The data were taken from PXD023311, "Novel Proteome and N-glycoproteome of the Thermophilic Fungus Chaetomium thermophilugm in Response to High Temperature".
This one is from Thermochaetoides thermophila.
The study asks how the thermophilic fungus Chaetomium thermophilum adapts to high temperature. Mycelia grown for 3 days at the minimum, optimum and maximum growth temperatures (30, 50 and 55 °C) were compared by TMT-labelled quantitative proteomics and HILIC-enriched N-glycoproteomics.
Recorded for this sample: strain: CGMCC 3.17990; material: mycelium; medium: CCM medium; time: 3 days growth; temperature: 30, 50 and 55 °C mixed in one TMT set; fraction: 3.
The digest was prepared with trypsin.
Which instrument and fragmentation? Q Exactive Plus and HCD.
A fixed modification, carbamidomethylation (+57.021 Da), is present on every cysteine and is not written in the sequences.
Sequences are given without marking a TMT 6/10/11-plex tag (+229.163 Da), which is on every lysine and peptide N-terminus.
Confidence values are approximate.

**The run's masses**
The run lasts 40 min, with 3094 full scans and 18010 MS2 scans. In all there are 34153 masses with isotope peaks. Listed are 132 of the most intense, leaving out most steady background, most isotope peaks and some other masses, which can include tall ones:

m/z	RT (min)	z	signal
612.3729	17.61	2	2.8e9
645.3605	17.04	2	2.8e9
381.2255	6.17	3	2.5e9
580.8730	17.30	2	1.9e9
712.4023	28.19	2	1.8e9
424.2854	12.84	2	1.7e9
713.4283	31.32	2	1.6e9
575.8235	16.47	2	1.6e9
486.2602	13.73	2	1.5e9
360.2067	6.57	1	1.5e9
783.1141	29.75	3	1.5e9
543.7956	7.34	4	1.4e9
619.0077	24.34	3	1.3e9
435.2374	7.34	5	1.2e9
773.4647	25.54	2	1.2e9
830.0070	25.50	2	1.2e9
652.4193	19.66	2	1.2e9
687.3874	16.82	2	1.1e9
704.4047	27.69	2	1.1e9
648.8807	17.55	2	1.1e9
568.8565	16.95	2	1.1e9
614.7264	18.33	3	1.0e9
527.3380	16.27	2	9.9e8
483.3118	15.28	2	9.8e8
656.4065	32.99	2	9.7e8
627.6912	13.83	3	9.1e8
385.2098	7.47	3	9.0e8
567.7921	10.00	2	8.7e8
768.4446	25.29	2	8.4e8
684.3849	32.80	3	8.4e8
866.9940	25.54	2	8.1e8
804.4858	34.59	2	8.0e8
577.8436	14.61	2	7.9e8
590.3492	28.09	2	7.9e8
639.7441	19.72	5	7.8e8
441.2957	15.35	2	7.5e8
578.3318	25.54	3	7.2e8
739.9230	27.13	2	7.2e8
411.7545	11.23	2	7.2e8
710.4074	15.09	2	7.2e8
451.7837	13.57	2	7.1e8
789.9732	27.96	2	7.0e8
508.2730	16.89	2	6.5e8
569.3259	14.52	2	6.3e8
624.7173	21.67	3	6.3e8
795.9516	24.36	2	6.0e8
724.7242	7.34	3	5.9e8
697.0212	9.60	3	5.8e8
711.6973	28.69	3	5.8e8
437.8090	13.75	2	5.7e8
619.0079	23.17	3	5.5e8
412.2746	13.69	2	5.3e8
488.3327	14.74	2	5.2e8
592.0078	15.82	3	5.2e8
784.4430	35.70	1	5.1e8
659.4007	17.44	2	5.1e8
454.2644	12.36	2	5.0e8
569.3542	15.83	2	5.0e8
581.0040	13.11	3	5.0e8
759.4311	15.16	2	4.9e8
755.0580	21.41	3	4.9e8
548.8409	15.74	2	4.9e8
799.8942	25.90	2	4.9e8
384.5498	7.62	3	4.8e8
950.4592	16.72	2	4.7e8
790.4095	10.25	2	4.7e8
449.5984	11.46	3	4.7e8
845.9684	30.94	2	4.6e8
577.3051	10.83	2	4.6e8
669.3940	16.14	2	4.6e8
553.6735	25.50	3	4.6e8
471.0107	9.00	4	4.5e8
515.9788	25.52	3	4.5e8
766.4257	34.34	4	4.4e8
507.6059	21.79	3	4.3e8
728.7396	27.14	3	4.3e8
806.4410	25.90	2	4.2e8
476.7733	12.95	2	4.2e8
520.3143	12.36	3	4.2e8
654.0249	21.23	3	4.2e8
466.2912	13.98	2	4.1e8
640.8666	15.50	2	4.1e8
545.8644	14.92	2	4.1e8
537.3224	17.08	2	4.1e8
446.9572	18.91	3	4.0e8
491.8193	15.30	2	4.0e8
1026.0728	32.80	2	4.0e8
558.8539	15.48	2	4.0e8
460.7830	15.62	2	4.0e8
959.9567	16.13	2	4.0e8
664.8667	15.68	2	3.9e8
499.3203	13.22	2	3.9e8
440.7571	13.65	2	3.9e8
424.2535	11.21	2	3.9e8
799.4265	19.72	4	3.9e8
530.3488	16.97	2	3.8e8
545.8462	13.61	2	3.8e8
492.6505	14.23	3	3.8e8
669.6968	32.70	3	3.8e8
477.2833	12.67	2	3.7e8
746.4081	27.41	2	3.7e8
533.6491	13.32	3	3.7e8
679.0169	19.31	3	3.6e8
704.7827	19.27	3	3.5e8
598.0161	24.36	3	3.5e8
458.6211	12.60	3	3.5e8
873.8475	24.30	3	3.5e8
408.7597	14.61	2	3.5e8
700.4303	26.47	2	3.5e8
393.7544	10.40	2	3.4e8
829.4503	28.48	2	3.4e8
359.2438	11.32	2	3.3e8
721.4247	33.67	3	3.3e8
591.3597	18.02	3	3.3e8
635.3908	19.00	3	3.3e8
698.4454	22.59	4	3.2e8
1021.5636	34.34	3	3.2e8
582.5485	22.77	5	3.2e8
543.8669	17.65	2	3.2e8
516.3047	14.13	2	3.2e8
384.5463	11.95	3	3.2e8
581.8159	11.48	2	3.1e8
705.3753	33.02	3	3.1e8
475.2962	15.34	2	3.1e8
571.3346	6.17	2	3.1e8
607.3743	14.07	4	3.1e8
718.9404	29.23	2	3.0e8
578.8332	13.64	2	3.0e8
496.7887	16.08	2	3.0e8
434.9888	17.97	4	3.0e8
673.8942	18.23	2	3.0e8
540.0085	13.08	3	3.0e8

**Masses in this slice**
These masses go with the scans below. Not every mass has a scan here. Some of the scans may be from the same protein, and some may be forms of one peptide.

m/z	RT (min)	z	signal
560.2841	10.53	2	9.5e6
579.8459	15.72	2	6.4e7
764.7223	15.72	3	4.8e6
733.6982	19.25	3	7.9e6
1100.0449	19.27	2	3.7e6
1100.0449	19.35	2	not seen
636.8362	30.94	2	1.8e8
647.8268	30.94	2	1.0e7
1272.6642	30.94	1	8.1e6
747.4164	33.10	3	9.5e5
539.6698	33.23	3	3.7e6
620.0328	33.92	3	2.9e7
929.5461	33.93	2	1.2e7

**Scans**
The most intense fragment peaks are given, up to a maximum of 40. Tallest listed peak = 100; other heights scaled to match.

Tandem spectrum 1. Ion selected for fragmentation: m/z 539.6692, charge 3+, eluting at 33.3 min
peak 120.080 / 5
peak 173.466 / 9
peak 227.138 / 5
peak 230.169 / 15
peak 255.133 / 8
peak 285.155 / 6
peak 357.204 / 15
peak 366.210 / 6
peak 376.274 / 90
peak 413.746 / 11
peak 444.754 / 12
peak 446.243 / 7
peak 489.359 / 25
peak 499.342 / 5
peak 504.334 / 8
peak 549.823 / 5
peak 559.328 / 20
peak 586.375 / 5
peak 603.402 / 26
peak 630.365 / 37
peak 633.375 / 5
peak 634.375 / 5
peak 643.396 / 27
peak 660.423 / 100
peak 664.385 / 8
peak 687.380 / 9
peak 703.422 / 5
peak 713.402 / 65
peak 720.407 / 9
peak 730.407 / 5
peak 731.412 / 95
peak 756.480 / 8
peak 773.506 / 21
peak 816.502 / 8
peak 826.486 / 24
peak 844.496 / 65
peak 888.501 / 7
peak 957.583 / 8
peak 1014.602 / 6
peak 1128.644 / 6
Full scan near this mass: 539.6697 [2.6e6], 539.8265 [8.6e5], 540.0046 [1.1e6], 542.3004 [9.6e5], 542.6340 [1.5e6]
Proposed sequence: SELATLLGNIK
Estimated probability: 0.99
Protein: Putative actin cross-linking protein (CTHT_0070720, G0SFG4, Chaetomium thermophilum)
Fragment assignments: 230.17 whole tag, 285.16 internal LGN, 376.27 y1, 446.24 b2, 489.36 y2, 559.33 b3, 603.40 y3, 630.37 b4, 643.40 y4-NH3, 660.42 y4, 703.42 a5, 713.40 b5-H2O, 731.41 b5, 756.48 y5-NH3, 773.51 y5, 816.50 a6, 826.49 b6-H2O, 844.50 b6, 957.58 b7, 1014.60 b8, 1128.64 b9

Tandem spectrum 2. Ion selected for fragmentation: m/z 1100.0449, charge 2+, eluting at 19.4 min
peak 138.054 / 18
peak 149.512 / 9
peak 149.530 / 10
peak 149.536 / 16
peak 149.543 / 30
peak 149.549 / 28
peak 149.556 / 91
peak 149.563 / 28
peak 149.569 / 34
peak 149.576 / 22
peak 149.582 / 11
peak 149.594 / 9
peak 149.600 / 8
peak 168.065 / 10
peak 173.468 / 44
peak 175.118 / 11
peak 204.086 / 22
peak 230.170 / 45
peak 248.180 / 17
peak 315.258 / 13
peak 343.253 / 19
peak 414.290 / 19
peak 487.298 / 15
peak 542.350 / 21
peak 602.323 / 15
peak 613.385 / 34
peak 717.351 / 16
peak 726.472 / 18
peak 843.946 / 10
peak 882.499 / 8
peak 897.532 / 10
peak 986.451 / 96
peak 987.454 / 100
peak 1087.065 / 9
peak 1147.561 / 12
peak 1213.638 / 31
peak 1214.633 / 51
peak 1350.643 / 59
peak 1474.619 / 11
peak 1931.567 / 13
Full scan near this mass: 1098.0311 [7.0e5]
Proposed sequence: IAQAIGGGGSGDPGDDDLQAR
Estimated probability: 0.99
Protein: Putative vacuolar-protein sorting-associated protein (CTHT_0026570, G0S6K8, Chaetomium thermophilum)
Fragment assignments: 175.12 y1, 230.17 whole tag, 315.26 a1, 343.25 b1, 414.29 b2, 487.30 y4, 542.35 b3, 602.32 y5, 613.39 b4, 717.35 y6, 726.47 b5, 897.53 b8, 986.45 y9, 987.45 y9 iso1, 1213.64 b12

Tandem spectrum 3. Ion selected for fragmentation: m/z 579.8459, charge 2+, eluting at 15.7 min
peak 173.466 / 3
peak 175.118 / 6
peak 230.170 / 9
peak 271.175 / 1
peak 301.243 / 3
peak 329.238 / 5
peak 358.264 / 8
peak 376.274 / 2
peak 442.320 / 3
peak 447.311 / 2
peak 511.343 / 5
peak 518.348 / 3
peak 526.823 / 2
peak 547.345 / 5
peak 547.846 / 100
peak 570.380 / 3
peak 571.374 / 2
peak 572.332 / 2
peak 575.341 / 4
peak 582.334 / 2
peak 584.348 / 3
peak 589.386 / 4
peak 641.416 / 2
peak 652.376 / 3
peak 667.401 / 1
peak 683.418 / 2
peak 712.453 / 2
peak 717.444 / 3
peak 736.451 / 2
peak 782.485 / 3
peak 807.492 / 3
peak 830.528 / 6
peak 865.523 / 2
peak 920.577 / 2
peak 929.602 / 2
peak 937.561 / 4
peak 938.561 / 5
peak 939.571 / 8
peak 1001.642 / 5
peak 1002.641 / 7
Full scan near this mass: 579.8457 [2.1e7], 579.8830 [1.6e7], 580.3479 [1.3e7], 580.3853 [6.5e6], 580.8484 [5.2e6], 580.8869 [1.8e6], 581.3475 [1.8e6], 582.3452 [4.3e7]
Proposed sequence: M(ox)VVPQALR
Estimated probability: 0.90
Protein: 60S ribosomal protein L16-like protein (CTHT_0068840, G0SH61, Chaetomium thermophilum)
Fragment assignments: 175.12 y1, 230.17 whole tag, 271.18 y2-NH3, 511.34 b3-CH4SO, 547.35 a3, 547.85 precursor-CH4SO^2+, 575.34 b3, 584.35 y5, 683.42 y6, 736.45 b5-CH4SO, 782.49 y7, 807.49 b6-CH4SO, 920.58 b7-CH4SO
Probable co-eluting peptide: VLQAAAK, charge 2, m/z 579.88; its peaks: 376.27 y1, 442.32 b2, 447.31 y2, 518.35 y3, 570.38 b3, 589.39 y4, 641.42 b4, 712.45 b5, 717.44 y5, 830.53 y6

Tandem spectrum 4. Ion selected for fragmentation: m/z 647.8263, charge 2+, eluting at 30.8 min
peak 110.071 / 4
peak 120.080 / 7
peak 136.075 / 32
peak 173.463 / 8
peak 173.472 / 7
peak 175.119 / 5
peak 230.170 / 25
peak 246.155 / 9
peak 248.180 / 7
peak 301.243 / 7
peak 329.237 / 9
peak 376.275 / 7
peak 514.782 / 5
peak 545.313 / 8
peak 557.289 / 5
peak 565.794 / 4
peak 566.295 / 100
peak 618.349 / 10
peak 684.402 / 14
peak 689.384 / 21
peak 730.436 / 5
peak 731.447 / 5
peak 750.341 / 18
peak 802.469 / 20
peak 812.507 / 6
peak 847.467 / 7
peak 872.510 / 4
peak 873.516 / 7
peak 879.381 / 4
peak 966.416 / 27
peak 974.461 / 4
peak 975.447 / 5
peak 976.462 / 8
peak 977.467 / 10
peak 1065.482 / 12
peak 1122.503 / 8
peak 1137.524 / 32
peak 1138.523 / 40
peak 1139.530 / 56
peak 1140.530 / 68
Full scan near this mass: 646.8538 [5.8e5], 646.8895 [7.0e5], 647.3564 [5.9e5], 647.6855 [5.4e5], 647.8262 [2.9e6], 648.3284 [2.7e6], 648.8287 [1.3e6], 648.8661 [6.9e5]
Proposed sequence: no reliable match

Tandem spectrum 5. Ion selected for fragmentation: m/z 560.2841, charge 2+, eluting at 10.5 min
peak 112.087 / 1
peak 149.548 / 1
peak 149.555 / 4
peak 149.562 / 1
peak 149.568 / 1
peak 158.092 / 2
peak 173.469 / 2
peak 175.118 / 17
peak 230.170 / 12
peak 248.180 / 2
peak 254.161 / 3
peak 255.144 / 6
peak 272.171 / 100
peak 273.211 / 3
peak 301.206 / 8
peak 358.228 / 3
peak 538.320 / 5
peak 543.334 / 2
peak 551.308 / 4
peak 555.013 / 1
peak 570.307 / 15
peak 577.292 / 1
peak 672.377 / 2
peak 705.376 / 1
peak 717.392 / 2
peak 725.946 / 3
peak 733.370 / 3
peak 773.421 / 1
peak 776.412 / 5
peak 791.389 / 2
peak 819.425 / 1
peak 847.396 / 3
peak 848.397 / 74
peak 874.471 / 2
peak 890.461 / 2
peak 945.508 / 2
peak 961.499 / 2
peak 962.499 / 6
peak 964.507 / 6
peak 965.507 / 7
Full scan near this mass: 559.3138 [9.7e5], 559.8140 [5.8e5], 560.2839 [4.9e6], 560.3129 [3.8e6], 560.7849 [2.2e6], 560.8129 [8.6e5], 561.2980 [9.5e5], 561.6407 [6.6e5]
Proposed sequence: AM(ox)EEAAPR
Estimated probability: 0.85
Protein: Uncharacterized protein (CTHT_0059890, G0SEW0, Chaetomium thermophilum)
Fragment assignments: 112.09 immonium R-NH3, 158.09 y1-NH3, 175.12 y1, 230.17 whole tag, 254.16 y2-H2O, 255.14 y2-NH3, 272.17 y2, 273.21 a1, 301.21 b1, 848.40 b6

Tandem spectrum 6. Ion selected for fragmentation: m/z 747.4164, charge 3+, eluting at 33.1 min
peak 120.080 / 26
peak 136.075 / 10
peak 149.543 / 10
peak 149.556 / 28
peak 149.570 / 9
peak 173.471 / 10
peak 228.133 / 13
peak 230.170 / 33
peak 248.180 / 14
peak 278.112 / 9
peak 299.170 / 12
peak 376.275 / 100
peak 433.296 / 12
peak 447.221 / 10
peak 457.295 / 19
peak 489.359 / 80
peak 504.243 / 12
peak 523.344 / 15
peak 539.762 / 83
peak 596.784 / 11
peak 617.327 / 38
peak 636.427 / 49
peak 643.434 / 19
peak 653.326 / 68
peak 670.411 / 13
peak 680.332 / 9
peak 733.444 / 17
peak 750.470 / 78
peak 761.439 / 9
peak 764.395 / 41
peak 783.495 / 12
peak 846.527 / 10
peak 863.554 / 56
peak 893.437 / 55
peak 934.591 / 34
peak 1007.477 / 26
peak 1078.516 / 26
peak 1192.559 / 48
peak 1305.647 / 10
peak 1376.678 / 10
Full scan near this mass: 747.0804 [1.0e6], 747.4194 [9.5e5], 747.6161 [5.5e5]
Proposed sequence: VQCFENANLALNFIK via the M+1 peak
Estimated probability: 0.99
Protein: Putative actin cross-linking protein (CTHT_0070720, G0SFG4, Chaetomium thermophilum)
Fragment assignments: 120.08 immonium F, 228.13 internal NL, 230.17 whole tag, 299.17 internal ANL, 376.28 y1, 457.30 b2, 489.36 y2, 617.33 b3, 636.43 y3, 733.44 y4-NH3, 750.47 y4, 764.40 b4, 846.53 y5-NH3, 863.55 y5, 893.44 b5, 934.59 y6, 1007.48 b6, 1078.52 b7, 1192.56 b8, 1305.65 b9, 1376.68 b10

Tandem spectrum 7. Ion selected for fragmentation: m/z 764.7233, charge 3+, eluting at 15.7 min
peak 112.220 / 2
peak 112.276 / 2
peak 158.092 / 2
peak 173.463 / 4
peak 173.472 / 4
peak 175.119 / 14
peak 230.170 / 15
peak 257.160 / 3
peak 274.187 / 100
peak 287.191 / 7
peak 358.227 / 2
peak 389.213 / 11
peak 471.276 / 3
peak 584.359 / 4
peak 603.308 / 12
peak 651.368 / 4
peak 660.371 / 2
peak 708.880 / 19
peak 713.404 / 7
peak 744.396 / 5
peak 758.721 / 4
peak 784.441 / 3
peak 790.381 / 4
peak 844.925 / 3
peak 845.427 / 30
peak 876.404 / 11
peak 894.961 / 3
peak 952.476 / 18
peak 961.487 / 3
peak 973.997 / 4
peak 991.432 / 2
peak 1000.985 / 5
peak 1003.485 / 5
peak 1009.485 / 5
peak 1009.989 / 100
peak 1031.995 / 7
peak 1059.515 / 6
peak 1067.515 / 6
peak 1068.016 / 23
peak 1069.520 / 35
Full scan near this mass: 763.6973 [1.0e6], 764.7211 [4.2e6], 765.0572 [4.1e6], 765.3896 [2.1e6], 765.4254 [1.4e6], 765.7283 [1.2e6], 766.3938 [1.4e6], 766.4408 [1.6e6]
Proposed sequence: GPSIEACKDASDVDDVR
Estimated probability: 0.99
Protein: Xaa-Pro aminopeptidase (CTHT_0024740, G0S5L9, Chaetomium thermophilum)
Fragment assignments: 158.09 y1-NH3, 175.12 y1, 230.17 whole tag, 257.16 y2-NH3, 274.19 y2, 287.19 b1, 389.21 y3, 471.28 b3, 584.36 b4, 603.31 y5, 651.37 b8^2+, 708.88 b9^2+, 713.40 b5, 744.40 b10^2+, 758.72 precursor-H2O^3+, 784.44 b6, 790.38 y12^2+, 845.43 b12^2+, 876.40 y8, 894.96 b13^2+, 952.48 b14^2+, 991.43 y9, 1000.99 b15-H2O^2+, 1003.49 y16^2+, 1009.99 b15^2+, 1059.52 b16^2+

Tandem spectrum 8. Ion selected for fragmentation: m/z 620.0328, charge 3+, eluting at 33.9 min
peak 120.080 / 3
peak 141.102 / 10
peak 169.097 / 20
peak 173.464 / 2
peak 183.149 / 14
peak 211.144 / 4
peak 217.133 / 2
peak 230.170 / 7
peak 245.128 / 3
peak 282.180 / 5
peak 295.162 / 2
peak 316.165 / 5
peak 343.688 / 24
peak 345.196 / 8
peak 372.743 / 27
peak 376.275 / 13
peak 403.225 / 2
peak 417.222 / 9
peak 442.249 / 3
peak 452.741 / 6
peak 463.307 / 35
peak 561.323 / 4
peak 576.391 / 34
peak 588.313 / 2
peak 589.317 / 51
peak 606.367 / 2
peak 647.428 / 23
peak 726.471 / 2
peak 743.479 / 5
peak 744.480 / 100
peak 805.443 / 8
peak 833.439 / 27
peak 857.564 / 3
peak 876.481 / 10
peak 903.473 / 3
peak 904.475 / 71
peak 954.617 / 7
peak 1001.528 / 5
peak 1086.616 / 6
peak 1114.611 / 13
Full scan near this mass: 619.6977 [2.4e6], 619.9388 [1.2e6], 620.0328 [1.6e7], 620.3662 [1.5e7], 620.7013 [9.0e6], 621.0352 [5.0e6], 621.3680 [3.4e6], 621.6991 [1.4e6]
Proposed sequence: DPFPFAPIPALSK
Estimated probability: 0.99
Protein: TRAM, LAG1 and CLN8 domain-containing protein (CTHT_0003270, G0RZK4, Chaetomium thermophilum)
Fragment assignments: 120.08 immonium F, 141.10 internal AP-CO, 169.10 internal AP, 183.15 internal PI-CO, 211.14 internal PI, 217.13 internal PF-CO, 230.17 whole tag, 245.13 internal PF, 282.18 internal API, 316.17 internal PFA, 345.20 b1, 372.74 y5^2+, 376.28 y1, 442.25 b2, 463.31 y2, 561.32 a3, 576.39 y3, 589.32 b3, 647.43 y4, 726.47 y5-H2O, 744.48 y5, 805.44 a5, 833.44 b5, 857.56 y6, 876.48 a6, 904.48 b6, 954.62 y7, 1001.53 b7, 1086.62 a8, 1114.61 b8

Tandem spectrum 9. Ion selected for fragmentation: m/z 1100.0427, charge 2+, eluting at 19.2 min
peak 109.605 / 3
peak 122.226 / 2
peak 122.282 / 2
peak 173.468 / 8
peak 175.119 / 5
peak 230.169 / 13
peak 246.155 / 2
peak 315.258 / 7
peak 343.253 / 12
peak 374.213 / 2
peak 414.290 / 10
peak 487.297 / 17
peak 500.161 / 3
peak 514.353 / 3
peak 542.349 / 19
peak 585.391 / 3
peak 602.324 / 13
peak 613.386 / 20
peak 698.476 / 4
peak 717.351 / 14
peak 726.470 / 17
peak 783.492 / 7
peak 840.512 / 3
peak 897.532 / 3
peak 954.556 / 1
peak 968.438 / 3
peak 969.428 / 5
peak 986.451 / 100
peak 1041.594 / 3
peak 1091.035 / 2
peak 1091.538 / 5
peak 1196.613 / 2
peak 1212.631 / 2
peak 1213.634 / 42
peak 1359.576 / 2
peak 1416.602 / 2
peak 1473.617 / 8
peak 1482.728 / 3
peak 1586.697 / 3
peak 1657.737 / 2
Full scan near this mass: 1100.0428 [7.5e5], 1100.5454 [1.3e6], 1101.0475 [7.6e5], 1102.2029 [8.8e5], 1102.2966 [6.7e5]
Same precursor as scan 2 and at about the same time. The peaks in common include scan 2's b5, b8, b12, y1, y4, y5, y6 and y9.
Proposed sequence: IAQAIGGGGSGDPGDDDLQAR
Estimated probability: 0.99
Protein: Putative vacuolar-protein sorting-associated protein (CTHT_0026570, G0S6K8, Chaetomium thermophilum)
Fragment assignments: 175.12 y1, 230.17 whole tag, 246.16 y2, 315.26 a1, 343.25 b1, 374.21 y3, 414.29 b2, 487.30 y4, 500.16 internal PGDDD, 514.35 a3, 542.35 b3, 585.39 a4, 602.32 y5, 613.39 b4, 698.48 a5, 717.35 y6, 726.47 b5, 783.49 b6, 840.51 b7, 897.53 b8, 954.56 b9, 968.44 y9-H2O, 969.43 y9-NH3, 986.45 y9, 1041.59 b10, 1091.04 precursor-H2O^2+, 1091.54 precursor-NH3^2+, 1196.61 b12-NH3, 1213.63 b12, 1359.58 y14, 1416.60 y15, 1473.62 y16, 1482.73 b15, 1586.70 y17, 1657.74 y18

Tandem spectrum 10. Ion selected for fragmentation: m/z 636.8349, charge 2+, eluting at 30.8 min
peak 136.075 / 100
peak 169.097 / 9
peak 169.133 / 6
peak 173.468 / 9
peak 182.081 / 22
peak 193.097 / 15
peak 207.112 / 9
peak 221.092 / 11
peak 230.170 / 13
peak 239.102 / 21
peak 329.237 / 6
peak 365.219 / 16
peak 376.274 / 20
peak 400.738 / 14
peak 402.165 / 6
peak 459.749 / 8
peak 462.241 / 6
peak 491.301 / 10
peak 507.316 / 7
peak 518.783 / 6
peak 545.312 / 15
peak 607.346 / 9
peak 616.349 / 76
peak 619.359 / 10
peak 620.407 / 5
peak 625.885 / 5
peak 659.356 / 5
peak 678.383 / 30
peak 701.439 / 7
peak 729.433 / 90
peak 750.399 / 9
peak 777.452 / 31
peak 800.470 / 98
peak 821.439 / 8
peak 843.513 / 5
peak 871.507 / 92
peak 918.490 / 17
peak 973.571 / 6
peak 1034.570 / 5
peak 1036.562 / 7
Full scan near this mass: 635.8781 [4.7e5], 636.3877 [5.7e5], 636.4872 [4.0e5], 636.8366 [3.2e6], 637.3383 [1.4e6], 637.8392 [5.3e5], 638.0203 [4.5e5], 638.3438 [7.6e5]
Proposed sequence: VSEALAAYGY
Estimated probability: 0.99
Protein: 60S ribosomal protein L16-like protein (CTHT_0068840, G0SH61, Chaetomium thermophilum)
Fragment assignments: 136.08 immonium Y, 182.08 y1, 221.09 y2-H2O, 230.17 whole tag, 239.10 y2, 329.24 b1, 402.17 y3, 545.31 b3, 616.35 b4, 701.44 a5, 729.43 b5, 800.47 b6, 843.51 a7, 871.51 b7, 1034.57 b8

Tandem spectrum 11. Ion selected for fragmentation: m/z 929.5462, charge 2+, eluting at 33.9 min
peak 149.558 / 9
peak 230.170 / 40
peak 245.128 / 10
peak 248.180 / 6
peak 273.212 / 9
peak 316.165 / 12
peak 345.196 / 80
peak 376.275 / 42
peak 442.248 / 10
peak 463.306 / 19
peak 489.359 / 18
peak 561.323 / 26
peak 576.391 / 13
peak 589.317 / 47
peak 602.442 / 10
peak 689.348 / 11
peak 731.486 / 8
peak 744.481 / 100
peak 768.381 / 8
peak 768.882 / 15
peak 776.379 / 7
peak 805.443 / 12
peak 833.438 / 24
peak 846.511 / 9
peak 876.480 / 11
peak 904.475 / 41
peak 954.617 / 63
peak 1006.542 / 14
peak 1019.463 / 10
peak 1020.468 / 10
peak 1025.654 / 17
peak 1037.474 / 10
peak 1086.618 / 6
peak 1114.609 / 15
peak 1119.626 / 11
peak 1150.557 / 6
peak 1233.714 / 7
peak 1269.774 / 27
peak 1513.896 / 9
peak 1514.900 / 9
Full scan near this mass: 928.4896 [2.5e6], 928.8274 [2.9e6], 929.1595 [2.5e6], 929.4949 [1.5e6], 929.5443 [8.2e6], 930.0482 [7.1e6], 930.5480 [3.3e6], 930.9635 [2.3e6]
The same neutral mass as scan 8, in a different charge state and at about the same time. Shared peaks include scan 8's b5, b6, b8, y1, y2, y3, y5 and y7.
Proposed sequence: DPFPFAPIPALSK
Estimated probability: 0.99
Protein: TRAM, LAG1 and CLN8 domain-containing protein (CTHT_0003270, G0RZK4, Chaetomium thermophilum)
Fragment assignments: 230.17 whole tag, 245.13 internal PF, 316.17 internal PFA, 345.20 b1, 376.28 y1, 442.25 b2, 463.31 y2, 561.32 a3, 576.39 y3, 589.32 b3, 744.48 y5, 805.44 a5, 833.44 b5, 876.48 a6, 904.48 b6, 954.62 y7, 1025.65 y8, 1086.62 a8, 1114.61 b8, 1269.77 y10, 1513.90 y12, 1514.90 y12 iso1

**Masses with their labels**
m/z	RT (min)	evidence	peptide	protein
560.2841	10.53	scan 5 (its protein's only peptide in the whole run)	AM(ox)EEAAPR	Uncharacterized protein (G0SEW0) (rests on one peptide)
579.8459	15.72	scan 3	M(ox)VVPQALR	60S ribosomal protein L16-like protein (G0SH61)
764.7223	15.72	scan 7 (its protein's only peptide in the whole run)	GPSIEACKDASDVDDVR	Xaa-Pro aminopeptidase (G0S5L9) (rests on one peptide)
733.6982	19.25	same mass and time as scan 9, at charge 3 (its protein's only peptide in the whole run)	IAQAIGGGGSGDPGDDDLQAR	Putative vacuolar-protein sorting-associated protein (G0S6K8) (rests on one peptide)
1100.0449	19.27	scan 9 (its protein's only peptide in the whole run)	IAQAIGGGGSGDPGDDDLQAR	Putative vacuolar-protein sorting-associated protein (G0S6K8) (rests on one peptide)
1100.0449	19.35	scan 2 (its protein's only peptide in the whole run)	IAQAIGGGGSGDPGDDDLQAR	Putative vacuolar-protein sorting-associated protein (G0S6K8) (rests on one peptide)
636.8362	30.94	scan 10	VSEALAAYGY	60S ribosomal protein L16-like protein (G0SH61)
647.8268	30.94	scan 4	unlabelled	-
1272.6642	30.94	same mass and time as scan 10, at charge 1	VSEALAAYGY	60S ribosomal protein L16-like protein (G0SH61)
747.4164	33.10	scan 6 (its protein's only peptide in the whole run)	VQCFENANLALNFIK via the M+1 peak	Putative actin cross-linking protein (G0SFG4) (rests on one peptide)
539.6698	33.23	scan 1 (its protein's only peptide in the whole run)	SELATLLGNIK	Putative actin cross-linking protein (G0SFG4) (rests on one peptide)
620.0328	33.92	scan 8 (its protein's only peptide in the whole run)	DPFPFAPIPALSK	TRAM, LAG1 and CLN8 domain-containing protein (G0RZK4) (rests on one peptide)
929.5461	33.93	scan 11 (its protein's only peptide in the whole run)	DPFPFAPIPALSK	TRAM, LAG1 and CLN8 domain-containing protein (G0RZK4) (rests on one peptide)

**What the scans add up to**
- Scans 1 and 6: 2 peptides of Putative actin cross-linking protein (CTHT_0070720, G0SFG4, Chaetomium thermophilum). These scans cover residues 210-224 and 455-465 of its 807 residues.
- Scans 3 and 10: 2 peptides of 60S ribosomal protein L16-like protein (CTHT_0068840, G0SH61, Chaetomium thermophilum). These scans cover residues 120-127 and 195-204 of its 204 residues.